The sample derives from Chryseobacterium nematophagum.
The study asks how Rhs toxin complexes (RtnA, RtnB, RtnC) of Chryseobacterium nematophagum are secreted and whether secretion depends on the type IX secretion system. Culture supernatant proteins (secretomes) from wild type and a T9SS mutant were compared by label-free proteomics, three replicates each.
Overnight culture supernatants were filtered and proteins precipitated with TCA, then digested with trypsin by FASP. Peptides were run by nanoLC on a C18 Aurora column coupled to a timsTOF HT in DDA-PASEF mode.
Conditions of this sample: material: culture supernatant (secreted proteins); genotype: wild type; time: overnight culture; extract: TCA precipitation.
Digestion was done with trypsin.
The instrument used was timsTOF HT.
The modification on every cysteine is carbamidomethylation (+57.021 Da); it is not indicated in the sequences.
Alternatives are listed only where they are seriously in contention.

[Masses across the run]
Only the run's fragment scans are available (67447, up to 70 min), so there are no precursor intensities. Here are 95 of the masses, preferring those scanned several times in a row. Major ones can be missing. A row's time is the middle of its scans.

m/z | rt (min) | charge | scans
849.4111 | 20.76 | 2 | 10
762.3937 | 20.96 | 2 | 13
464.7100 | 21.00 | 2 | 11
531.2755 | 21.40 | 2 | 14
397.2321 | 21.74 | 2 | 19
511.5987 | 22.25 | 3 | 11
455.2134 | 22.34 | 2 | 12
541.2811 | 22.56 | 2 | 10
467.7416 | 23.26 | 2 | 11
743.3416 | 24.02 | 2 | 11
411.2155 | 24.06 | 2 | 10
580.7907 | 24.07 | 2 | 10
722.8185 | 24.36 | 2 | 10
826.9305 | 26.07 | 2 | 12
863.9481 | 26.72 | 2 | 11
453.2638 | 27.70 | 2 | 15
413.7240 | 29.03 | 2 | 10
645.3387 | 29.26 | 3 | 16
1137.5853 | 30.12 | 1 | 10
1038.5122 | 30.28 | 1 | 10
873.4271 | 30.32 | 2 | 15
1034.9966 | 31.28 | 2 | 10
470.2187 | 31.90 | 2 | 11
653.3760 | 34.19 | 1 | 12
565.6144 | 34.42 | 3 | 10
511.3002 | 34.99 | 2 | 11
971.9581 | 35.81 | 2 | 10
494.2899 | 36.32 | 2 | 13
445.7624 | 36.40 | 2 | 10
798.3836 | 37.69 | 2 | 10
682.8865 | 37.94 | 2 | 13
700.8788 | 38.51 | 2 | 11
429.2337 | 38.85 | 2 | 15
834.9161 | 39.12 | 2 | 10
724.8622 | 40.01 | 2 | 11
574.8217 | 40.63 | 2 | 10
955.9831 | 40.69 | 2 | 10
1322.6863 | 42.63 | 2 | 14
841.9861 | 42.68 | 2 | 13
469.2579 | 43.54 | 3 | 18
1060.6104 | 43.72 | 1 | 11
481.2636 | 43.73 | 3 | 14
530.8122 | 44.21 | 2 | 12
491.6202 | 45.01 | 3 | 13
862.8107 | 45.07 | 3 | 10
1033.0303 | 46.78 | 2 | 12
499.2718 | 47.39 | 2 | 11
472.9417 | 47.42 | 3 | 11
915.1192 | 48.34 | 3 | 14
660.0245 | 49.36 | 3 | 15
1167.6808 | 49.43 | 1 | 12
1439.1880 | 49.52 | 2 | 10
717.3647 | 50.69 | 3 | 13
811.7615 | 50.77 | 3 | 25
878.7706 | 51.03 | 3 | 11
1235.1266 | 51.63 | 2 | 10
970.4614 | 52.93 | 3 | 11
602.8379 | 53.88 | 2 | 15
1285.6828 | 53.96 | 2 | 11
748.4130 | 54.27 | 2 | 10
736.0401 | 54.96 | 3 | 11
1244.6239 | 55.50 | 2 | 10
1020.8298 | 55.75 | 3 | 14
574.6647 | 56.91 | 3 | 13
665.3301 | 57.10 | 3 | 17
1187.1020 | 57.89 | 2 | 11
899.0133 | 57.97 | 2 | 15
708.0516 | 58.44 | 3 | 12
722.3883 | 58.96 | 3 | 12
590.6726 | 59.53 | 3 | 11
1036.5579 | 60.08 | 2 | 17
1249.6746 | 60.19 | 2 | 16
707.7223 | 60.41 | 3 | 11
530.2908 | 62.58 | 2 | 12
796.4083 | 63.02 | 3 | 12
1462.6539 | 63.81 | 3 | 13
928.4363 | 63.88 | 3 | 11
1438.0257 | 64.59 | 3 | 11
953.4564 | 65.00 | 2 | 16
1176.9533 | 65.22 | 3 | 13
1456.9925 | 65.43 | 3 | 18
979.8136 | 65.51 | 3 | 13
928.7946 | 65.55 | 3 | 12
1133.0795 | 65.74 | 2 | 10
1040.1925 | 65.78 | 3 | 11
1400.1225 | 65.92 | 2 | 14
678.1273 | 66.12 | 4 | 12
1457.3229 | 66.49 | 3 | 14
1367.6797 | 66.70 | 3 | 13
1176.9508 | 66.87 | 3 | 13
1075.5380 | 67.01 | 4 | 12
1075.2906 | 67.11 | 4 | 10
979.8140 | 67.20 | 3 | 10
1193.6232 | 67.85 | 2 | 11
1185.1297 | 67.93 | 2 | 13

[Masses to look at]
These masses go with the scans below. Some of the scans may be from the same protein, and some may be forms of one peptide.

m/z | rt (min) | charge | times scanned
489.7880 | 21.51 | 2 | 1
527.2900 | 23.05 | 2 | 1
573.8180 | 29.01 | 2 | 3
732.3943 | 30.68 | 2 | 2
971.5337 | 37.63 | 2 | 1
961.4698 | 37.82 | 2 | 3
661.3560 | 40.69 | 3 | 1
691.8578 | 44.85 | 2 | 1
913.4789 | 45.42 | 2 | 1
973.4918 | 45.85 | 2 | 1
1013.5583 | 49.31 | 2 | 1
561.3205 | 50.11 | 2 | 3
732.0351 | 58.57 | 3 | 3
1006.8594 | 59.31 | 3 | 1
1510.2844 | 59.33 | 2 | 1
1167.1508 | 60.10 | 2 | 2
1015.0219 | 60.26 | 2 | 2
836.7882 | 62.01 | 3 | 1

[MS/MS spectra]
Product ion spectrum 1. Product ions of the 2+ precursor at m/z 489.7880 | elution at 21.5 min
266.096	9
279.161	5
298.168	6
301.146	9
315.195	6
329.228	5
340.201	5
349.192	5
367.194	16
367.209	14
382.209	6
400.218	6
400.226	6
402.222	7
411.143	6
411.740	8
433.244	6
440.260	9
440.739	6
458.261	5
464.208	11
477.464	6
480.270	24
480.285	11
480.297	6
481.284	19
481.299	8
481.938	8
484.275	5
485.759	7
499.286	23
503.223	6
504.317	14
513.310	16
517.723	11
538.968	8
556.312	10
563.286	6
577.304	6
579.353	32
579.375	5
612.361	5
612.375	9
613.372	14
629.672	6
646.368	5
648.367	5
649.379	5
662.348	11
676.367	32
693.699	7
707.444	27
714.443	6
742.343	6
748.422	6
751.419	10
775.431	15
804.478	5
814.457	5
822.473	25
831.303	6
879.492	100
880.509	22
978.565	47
Proposed sequence: VGDKVLYGK (0.99)
Protein: Co-chaperonin GroES (groES, A0A3M7L5Y8)
Identified fragments: 367.194 y3, 382.209 b4-18, 400.218 b4, 411.740 y7^2, 433.244 int. VLYG, 480.285 y4, 481.284 b5-18, 499.286 b5, 504.317 int. KVLY, 579.353 y5, 612.375 b6, 707.444 y6, 775.431 b7, 814.457 b8-18, 822.473 y7, 879.492 y8, 978.565 p

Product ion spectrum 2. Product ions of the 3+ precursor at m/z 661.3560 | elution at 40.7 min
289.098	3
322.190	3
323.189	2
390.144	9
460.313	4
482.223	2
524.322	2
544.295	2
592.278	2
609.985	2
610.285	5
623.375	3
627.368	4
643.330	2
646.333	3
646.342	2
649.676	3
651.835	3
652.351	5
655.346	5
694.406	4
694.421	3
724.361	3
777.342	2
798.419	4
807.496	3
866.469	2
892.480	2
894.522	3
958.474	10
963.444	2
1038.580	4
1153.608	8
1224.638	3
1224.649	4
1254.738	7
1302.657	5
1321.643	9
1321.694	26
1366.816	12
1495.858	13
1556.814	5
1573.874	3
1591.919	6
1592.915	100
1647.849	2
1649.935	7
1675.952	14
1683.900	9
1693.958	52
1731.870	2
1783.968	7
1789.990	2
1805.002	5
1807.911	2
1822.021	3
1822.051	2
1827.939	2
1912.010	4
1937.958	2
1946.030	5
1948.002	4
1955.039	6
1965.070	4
Proposed sequence: CQTPELAAEITVQPIRR (0.90)
Protein: Uroporphyrinogen decarboxylase (hemE, A0A3M7LEF6)
Identified fragments: 289.098 b2, 390.144 b3, 627.368 y11^2, 655.346 p-18^3, 1366.816 y12, 1495.858 y13, 1592.915 y14, 1675.952 y15-18, 1693.958 y15, 1805.002 y16-17, 1822.021 y16

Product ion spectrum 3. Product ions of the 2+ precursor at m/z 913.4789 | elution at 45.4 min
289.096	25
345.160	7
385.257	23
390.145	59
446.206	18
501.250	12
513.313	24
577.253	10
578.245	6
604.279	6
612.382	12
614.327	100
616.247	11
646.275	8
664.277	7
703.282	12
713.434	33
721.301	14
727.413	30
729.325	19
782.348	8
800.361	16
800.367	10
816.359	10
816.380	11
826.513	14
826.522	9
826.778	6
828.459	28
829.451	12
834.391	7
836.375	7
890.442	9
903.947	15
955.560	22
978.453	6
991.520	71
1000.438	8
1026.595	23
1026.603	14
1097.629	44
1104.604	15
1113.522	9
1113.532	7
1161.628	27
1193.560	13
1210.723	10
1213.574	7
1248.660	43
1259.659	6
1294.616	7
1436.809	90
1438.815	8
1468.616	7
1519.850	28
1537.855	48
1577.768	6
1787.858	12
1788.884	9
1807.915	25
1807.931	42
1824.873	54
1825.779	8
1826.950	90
Compared with scan 2, the neutral mass is about 156.10 Da lighter. Recurring here: that scan's b2 and b3. Moved by the same mass: scan 2's y12 to 1210.723 (y11 here), y14 to 1436.809 (y13 here), y15 to 1537.855 (y14 here).
Proposed sequence: CQTPELAAEITVQPIR (0.99)
Protein: Uroporphyrinogen decarboxylase (hemE, A0A3M7LEF6)
Identified fragments: 289.096 b2, 385.257 y3, 390.145 b3, 513.313 y4, 612.382 y5, 713.434 y6, 729.325 b6, 782.348 b7-18, 800.361 b7, 826.513 y7, 955.560 y8, 1000.438 b9, 1026.595 y9, 1097.629 y10, 1113.522 b10, 1210.723 y11, 1436.809 y13, 1519.850 y14-18, 1537.855 y14
Looks chimeric with: VMNTMSGIYTLPENVR/2 at m/z 912.95, with 345.160 b3, 446.206 b4, 614.327 y5, 664.277 b6, 721.301 b7, 727.413 y6, 828.459 y7, 991.520 y8, 1104.604 y9, 1161.628 y10, 1248.660 y11

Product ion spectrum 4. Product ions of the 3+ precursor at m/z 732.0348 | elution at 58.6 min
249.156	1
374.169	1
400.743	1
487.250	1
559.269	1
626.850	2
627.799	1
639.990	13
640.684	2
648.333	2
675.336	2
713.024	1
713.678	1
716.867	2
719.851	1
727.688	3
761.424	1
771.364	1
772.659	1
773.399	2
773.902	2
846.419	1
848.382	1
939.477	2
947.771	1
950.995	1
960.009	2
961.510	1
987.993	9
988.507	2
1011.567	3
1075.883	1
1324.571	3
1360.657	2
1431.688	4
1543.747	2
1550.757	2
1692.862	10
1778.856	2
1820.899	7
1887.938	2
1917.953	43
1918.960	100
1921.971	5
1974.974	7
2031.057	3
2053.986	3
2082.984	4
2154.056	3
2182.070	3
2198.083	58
Proposed sequence: YLPEFIALRDQYDFFTR (0.90)
Protein: Uroporphyrinogen decarboxylase (hemE, A0A3M7LEF6)
Identified fragments: 249.156 a2, 374.169 int. PEF, 639.990 y15^3, 846.419 y13^2, 848.382 y6, 1360.657 y10, 1431.688 y11, 1820.899 y14, 1917.953 y15, 1918.960 b15, 2031.057 y16

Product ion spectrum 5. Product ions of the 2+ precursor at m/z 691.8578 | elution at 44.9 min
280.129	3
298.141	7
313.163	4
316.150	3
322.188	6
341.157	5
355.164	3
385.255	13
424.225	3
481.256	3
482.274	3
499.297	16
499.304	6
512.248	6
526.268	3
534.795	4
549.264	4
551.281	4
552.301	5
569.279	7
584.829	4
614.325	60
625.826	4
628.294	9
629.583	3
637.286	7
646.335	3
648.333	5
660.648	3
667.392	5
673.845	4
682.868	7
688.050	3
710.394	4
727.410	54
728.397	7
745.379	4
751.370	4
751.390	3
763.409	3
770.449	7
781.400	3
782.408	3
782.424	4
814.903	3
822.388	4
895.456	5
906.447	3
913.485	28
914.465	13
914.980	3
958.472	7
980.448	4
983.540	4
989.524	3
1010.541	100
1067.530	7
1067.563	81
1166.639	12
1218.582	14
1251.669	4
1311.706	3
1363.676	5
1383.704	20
Proposed sequence: ESVGPWLDNPIR (0.99)
Protein: Uroporphyrinogen decarboxylase (hemE, A0A3M7LEF6)
Identified fragments: 298.141 b3-18, 316.150 b3, 355.164 b4-18, 385.255 y3, 482.274 y4-17, 499.297 y4, 512.248 int. PWLD, 614.325 y5, 727.410 y6, 751.370 b7-18, 913.485 y7, 980.448 b9-18, 1010.541 y8, 1067.563 y9, 1166.639 y10

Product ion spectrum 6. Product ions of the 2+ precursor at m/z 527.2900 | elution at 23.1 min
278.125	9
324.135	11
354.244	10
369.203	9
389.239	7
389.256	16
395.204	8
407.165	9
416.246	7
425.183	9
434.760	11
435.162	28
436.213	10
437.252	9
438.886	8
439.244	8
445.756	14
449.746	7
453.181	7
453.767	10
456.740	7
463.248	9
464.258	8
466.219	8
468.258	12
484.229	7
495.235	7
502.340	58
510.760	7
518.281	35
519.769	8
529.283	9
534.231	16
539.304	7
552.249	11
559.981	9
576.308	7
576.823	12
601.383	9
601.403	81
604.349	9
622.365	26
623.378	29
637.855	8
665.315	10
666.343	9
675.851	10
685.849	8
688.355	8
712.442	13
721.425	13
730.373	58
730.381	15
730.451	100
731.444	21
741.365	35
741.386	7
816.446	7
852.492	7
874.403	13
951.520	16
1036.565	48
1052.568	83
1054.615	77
Proposed sequence: EGHEVILTR (0.99)
Protein: Response regulator (D1632_14230, A0A3M7LB39)
Identified fragments: 324.135 b3, 389.256 y3, 425.183 a4, 435.162 b4-18, 453.181 b4, 453.767 y8-18^2, 502.340 y4, 518.281 p-18^2, 534.231 b5-18, 552.249 b5, 601.403 y5, 712.442 y6-18, 730.451 y6

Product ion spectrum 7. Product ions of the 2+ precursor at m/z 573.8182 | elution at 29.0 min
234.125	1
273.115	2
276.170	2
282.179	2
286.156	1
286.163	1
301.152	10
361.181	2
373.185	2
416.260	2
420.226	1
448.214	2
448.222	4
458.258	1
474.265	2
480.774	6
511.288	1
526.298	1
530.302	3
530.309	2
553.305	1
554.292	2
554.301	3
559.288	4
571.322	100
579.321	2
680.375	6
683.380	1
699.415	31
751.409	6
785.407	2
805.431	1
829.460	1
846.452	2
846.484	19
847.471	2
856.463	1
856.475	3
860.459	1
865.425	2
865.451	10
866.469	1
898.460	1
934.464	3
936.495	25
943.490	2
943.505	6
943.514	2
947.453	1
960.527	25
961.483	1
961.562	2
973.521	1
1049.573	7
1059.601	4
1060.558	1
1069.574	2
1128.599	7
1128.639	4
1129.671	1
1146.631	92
Proposed sequence: SVNFKPLADR (0.99)
Protein: Co-chaperonin GroES (groES, A0A3M7L5Y8)
Identified fragments: 273.115 y2-17, 276.170 int. FK, 286.163 y5^2, 301.152 b3, 361.181 y3, 420.226 a4, 448.222 b4, 474.265 y4, 480.774 y8^2, 530.302 y9^2, 553.305 y5-18, 554.292 y5-17, 559.288 b5-17, 571.322 y5, 699.415 y6, 829.460 y7-17, 846.484 y7, 943.505 y8-17, 960.527 y8, 1059.601 y9, 1146.631 p

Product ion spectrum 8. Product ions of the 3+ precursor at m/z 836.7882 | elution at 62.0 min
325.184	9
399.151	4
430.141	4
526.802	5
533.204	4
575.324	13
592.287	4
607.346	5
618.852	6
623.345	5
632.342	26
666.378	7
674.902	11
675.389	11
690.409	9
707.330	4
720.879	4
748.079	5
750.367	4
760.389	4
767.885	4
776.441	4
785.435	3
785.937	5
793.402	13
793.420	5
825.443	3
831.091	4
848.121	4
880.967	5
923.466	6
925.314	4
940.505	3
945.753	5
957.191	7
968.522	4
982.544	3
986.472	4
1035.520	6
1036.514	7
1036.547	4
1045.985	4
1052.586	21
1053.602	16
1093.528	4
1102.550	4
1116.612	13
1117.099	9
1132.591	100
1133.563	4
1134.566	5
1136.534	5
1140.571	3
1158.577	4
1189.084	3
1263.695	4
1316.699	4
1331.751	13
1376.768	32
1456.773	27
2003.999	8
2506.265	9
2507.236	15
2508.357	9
Proposed sequence: YIANLGHGILPNIPLEN(deam)AEAFIK (0.85); alternatively none of these (0.15)
Protein: Uroporphyrinogen decarboxylase (hemE, A0A3M7LEF6)
Identified fragments: 526.802 b10^2, 575.324 b5, 607.346 y5, 623.345 y11^2, 632.342 b6, 785.435 y14^2, 785.937 y14^2 13C, 793.402 y7, 1035.520 y9, 1052.586 b10, 1116.612 y21^2, 1132.591 y10, 1263.695 b12, 1376.768 b13, 1456.773 y13, 2508.357 p

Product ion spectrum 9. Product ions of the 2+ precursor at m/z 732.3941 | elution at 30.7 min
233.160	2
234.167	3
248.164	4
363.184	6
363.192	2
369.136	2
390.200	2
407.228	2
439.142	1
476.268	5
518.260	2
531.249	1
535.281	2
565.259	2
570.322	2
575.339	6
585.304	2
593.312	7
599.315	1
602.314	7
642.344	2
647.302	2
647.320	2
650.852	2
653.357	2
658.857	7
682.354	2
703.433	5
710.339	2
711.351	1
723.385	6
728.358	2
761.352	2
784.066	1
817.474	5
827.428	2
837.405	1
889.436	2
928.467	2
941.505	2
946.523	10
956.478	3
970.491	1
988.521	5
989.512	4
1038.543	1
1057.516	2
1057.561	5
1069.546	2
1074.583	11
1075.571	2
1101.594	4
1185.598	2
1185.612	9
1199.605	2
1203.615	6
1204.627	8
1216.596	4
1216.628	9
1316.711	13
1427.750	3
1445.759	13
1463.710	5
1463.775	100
Proposed sequence: FLEQQ(deam)NKVLDTK (0.99)
Protein: Keratin, type II cytoskeletal 6B (KRT6B, P04259, Homo sapiens) (or a close relative), a common contaminant
Identified fragments: 248.164 y2, 363.184 y3, 390.200 b3, 476.268 y4, 518.260 b4, 575.339 y5, 593.312 y10-18^2, 602.314 y10^2, 647.302 b5, 658.857 y11^2, 703.433 y6, 723.385 p-18^2, 761.352 b6, 817.474 y7, 889.436 b7, 946.523 y8, 970.491 b8-18, 988.521 b8, 1057.561 y9-17, 1074.583 y9, 1101.594 b9, 1185.612 y10-18, 1199.605 b10-17, 1203.615 y10, 1204.627 y10 13C, 1216.628 b10, 1316.711 y11, 1463.775 p

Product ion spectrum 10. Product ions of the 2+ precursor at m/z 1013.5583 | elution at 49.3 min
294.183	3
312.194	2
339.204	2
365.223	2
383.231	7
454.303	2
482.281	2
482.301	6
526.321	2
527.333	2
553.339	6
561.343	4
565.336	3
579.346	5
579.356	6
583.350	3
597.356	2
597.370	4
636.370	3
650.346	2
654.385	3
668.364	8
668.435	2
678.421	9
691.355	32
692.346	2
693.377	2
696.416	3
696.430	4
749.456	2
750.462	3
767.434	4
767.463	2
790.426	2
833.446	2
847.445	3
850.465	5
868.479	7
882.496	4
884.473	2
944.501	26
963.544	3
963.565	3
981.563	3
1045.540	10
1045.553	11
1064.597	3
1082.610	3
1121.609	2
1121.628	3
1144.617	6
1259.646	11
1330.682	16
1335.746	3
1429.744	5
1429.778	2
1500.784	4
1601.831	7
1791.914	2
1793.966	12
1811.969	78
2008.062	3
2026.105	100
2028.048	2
Proposed sequence: TIPLTAVADVTPGVPYHFK (0.99)
Protein: Gliding motility-associated C-terminal domain-containing protein (D1632_13410, A0A3M7L7L9)
Identified fragments: 294.183 y2, 312.194 b3, 383.231 int. PLTA, 482.301 int. PLTAV, 526.321 b5, 553.339 int. PLTAVA, 579.346 b6-18, 597.356 b6, 668.435 a7, 678.421 b7-18, 691.355 y5, 696.430 b7, 749.456 b8-18, 767.463 b8, 790.426 y6, 847.445 y7, 882.496 b9, 944.501 y8, 963.544 b10-18, 981.563 b10, 1045.540 y9, 1064.597 b11-18, 1082.610 b11, 1144.617 y10, 1259.646 y11, 1330.682 y12, 1335.746 b14, 1429.744 y13, 1500.784 y14, 1601.831 y15, 1793.966 y17-18, 1811.969 y17, 2026.105 p

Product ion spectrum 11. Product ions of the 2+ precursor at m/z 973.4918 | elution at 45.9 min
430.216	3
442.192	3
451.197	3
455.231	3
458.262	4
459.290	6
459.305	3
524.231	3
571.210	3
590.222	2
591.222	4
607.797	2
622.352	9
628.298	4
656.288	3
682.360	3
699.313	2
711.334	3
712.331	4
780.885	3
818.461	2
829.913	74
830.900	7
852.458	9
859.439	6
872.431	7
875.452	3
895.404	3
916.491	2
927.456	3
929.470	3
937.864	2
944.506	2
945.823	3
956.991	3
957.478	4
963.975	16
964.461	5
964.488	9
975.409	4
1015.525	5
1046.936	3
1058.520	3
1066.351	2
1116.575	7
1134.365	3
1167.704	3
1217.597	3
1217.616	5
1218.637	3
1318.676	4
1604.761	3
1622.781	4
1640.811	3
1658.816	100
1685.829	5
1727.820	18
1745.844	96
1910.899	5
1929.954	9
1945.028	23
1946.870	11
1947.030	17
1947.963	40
Proposed sequence: TVSPNETTTYMVYAIGAK (0.99)
Protein: Gliding motility-associated C-terminal domain-containing protein (D1632_13410, A0A3M7L7L9)
Identified fragments: 442.192 int. PNET, 459.290 y5, 622.352 y6, 628.298 b6, 711.334 b7-18, 829.913 y15^2, 852.458 y8, 964.488 p-18^2, 1015.525 y9, 1116.575 y10, 1217.616 y11, 1318.676 y12, 1640.811 y15-18, 1658.816 y15, 1727.820 y16-18, 1745.844 y16

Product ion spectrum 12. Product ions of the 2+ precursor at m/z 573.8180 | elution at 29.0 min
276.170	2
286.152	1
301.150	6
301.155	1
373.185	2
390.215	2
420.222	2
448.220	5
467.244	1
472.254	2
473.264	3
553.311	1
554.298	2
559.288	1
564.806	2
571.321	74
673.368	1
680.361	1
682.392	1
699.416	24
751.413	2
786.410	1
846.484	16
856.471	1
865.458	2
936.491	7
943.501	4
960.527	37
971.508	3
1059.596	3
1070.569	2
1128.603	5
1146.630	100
Same precursor as scan 7 and at about the same time. The peaks in common include scan 7's b3, b4, y5, y6, y7, y8 and y9.
Proposed sequence: SVNFKPLADR (0.99)
Protein: Co-chaperonin GroES (groES, A0A3M7L5Y8)
Identified fragments: 276.170 int. FK, 301.150 b3, 390.215 int. NFK, 420.222 a4, 448.220 b4, 472.254 y8-17^2, 553.311 y5-18, 554.298 y5-17, 559.288 b5-17, 571.321 y5, 673.368 b6, 682.392 y6-17, 699.416 y6, 846.484 y7, 943.501 y8-17, 960.527 y8, 1059.596 y9, 1146.630 p

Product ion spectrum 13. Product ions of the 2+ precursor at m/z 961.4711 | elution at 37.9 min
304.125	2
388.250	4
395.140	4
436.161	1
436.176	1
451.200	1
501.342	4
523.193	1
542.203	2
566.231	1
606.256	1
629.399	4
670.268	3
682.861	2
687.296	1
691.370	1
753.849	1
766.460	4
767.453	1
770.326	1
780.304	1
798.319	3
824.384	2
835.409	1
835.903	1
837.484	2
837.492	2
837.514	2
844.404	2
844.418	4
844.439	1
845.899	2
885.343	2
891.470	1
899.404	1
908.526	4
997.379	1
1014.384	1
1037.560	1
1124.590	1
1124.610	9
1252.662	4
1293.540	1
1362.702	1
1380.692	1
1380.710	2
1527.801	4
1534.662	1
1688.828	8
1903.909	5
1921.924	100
Proposed sequence: SFCFQQSEAAHQLLQK (0.99)
Protein: Uroporphyrinogen decarboxylase (hemE, A0A3M7LEF6)
Identified fragments: 388.250 y3, 395.140 b3, 436.161 int. CFQ, 501.342 y4, 542.203 b4, 629.399 y5, 670.268 b5, 766.460 y6, 770.326 a6, 780.304 b6-18, 798.319 b6, 824.384 b14^2, 835.409 y14-18^2, 835.903 y14-17^2, 837.492 y7, 844.418 y14^2, 885.343 b7, 908.526 y8, 997.379 b8-17, 1014.384 b8, 1037.560 y9, 1124.610 y10, 1252.662 y11, 1293.540 b11, 1362.702 y12-18, 1380.710 y12, 1527.801 y13, 1534.662 b13, 1921.924 p

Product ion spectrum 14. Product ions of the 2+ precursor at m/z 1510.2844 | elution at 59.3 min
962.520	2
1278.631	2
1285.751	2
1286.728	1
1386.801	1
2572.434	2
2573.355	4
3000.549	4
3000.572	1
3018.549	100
Proposed sequence: LCATPTVNTFNLNDATPLITTTSNAVLR selected as M+1 (0.60); alternatively none of these (0.40)
Protein: Gliding motility-associated C-terminal domain-containing protein (D1632_13410, A0A3M7L7L9), if the peptide is right
Identified fragments: 962.520 y9, 1285.751 y12, 1386.801 y13, 2573.355 y24, 3018.549 p

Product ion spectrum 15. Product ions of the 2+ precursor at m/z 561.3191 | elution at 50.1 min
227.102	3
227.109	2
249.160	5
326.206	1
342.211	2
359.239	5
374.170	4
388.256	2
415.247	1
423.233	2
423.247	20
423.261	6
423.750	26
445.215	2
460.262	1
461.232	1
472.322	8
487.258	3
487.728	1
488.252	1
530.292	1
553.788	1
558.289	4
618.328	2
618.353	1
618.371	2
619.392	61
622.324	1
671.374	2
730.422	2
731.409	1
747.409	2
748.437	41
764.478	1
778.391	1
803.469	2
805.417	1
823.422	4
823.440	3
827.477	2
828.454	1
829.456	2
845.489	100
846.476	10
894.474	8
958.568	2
Relative to scan 4, this peptide measures about 1072.46 Da lighter. Moved by the same mass: scan 4's y11 to 359.239 (y3 here), y14 to 748.437 (y6 here), y15 to 845.489 (y7 here).
Proposed sequence: YLPEFIALR (0.99)
Protein: Uroporphyrinogen decarboxylase (hemE, A0A3M7LEF6)
Identified fragments: 227.102 int. PE, 249.160 a2, 342.211 y3-17, 359.239 y3, 374.170 int. PEF, 423.247 y7^2, 472.322 y4, 558.289 int. PEFIA, 619.392 y5, 671.374 int. PEFIAL, 730.422 y6-18, 731.409 y6-17, 748.437 y6, 827.477 y7-18, 828.454 y7-17, 845.489 y7, 958.568 y8

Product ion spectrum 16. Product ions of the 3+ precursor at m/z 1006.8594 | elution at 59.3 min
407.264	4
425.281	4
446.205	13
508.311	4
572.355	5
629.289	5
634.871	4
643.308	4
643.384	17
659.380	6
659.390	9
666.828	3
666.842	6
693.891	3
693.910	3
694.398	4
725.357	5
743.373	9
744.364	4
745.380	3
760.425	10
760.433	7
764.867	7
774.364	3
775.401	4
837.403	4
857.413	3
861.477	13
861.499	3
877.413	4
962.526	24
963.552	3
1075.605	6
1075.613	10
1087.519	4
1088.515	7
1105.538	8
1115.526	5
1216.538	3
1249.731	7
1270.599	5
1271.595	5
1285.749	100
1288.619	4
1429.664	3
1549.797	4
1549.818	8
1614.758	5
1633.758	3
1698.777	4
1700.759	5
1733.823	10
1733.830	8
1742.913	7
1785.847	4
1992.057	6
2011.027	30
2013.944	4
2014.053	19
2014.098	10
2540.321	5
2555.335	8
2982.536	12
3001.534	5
Proposed sequence: LCATPTVNTFNLNDATPLITTTSNAVLR (0.90)
Protein: Gliding motility-associated C-terminal domain-containing protein (D1632_13410, A0A3M7L7L9)
Identified fragments: 446.205 b4, 572.355 y5, 634.871 y12-17^2, 643.384 y12^2, 659.380 y6, 693.910 y13^2, 725.357 b7-18, 743.373 b7, 760.433 y7, 857.413 b8, 861.477 y8, 962.526 y9, 1075.613 y10, 1087.519 b10-18, 1088.515 b10-17, 1105.538 b10, 1285.749 y12, 1429.664 b13-17, 1614.758 b15-18, 1733.823 b16, 2555.335 y24-18

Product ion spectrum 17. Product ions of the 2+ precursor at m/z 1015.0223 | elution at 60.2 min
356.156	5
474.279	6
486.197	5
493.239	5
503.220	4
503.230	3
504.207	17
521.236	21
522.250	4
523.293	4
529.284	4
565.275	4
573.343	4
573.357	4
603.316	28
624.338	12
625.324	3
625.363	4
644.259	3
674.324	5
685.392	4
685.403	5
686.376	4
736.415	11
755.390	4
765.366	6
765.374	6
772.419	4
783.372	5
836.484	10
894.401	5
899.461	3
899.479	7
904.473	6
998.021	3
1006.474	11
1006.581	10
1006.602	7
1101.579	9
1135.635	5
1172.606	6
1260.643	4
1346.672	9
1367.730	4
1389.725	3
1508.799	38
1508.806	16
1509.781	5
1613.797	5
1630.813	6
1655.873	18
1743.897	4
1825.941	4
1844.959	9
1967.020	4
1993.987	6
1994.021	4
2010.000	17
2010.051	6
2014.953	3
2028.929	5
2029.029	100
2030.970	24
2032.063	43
Proposed sequence: GTTNFPFEEGIVLTTGFAK (0.90)
Protein: Gliding motility-associated C-terminal domain-containing protein (D1632_13410, A0A3M7L7L9)
Identified fragments: 356.156 b4-18, 493.239 a5, 503.220 b5-18, 504.207 b5-17, 521.236 b5, 523.293 y5, 624.338 y6, 765.366 b7, 836.484 y8, 894.401 b8, 1006.602 y10, 1135.635 y11, 1508.799 y14, 1655.873 y15, 2029.029 p

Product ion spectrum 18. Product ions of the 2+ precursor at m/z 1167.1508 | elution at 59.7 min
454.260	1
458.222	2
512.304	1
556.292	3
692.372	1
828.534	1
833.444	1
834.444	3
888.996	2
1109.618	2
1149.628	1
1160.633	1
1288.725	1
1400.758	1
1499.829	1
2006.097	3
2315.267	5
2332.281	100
Proposed sequence: no confident match

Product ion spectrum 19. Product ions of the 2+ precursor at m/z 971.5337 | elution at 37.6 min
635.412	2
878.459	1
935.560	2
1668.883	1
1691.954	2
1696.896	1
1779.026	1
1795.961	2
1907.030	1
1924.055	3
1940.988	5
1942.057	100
Proposed sequence: YSGSELKLEGKDYLIVK (0.90)
Protein: Co-chaperonin GroES (groES, A0A3M7L5Y8)
Identified fragments: 635.412 y5, 878.459 b8, 935.560 y8, 1668.883 a15, 1691.954 y15, 1696.896 b15, 1795.961 b16, 1942.057 p

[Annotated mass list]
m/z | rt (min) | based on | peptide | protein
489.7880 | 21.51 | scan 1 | VGDKVLYGK | groES
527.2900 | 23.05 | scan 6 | EGHEVILTR | Response regulator (A0A3M7LB39)
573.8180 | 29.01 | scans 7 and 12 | SVNFKPLADR | groES
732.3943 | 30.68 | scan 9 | FLEQQ(deam)NKVLDTK | KRT6B of Homo sapiens (or a close relative), a contaminant
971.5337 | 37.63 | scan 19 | YSGSELKLEGKDYLIVK | groES
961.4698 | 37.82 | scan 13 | SFCFQQSEAAHQLLQK | hemE
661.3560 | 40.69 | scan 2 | CQTPELAAEITVQPIRR | hemE
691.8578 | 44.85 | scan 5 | ESVGPWLDNPIR | hemE
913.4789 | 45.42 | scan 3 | CQTPELAAEITVQPIR | hemE
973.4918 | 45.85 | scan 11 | TVSPNETTTYMVYAIGAK | Gliding motility-associated C-terminal domain-containing protein (A0A3M7L7L9)
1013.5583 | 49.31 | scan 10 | TIPLTAVADVTPGVPYHFK | Gliding motility-associated C-terminal domain-containing protein (A0A3M7L7L9)
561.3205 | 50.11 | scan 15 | YLPEFIALR | hemE
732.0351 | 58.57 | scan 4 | YLPEFIALRDQYDFFTR | hemE
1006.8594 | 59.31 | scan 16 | LCATPTVNTFNLNDATPLITTTSNAVLR | Gliding motility-associated C-terminal domain-containing protein (A0A3M7L7L9)
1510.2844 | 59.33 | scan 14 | LCATPTVNTFNLNDATPLITTTSNAVLR selected as M+1 (uncertain) | Gliding motility-associated C-terminal domain-containing protein (A0A3M7L7L9), if the peptide is right
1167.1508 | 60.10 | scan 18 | no label | -
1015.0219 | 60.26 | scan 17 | GTTNFPFEEGIVLTTGFAK | Gliding motility-associated C-terminal domain-containing protein (A0A3M7L7L9)
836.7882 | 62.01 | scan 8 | YIANLGHGILPNIPLEN(deam)AEAFIK | hemE

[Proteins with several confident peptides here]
- Scans 1, 7, 12 and 19: 3 peptides of Co-chaperonin GroES (groES, A0A3M7L5Y8). These scans cover residues 2-11 and 58-83 of its 92 residues.
- Scans 2, 3, 4, 5, 8, 13 and 15: 7 peptides of Uroporphyrinogen decarboxylase (hemE, A0A3M7LEF6). These scans cover residues 30-63, 90-101, 166-181 and 312-334 of its 343 residues.
- Scans 10, 11, 16 and 17: 4 peptides of Gliding motility-associated C-terminal domain-containing protein (D1632_13410, A0A3M7L7L9). These scans cover residues 104-122, 270-288, 409-436 and 530-547 of its 795 residues. Scan 14 may belong here too.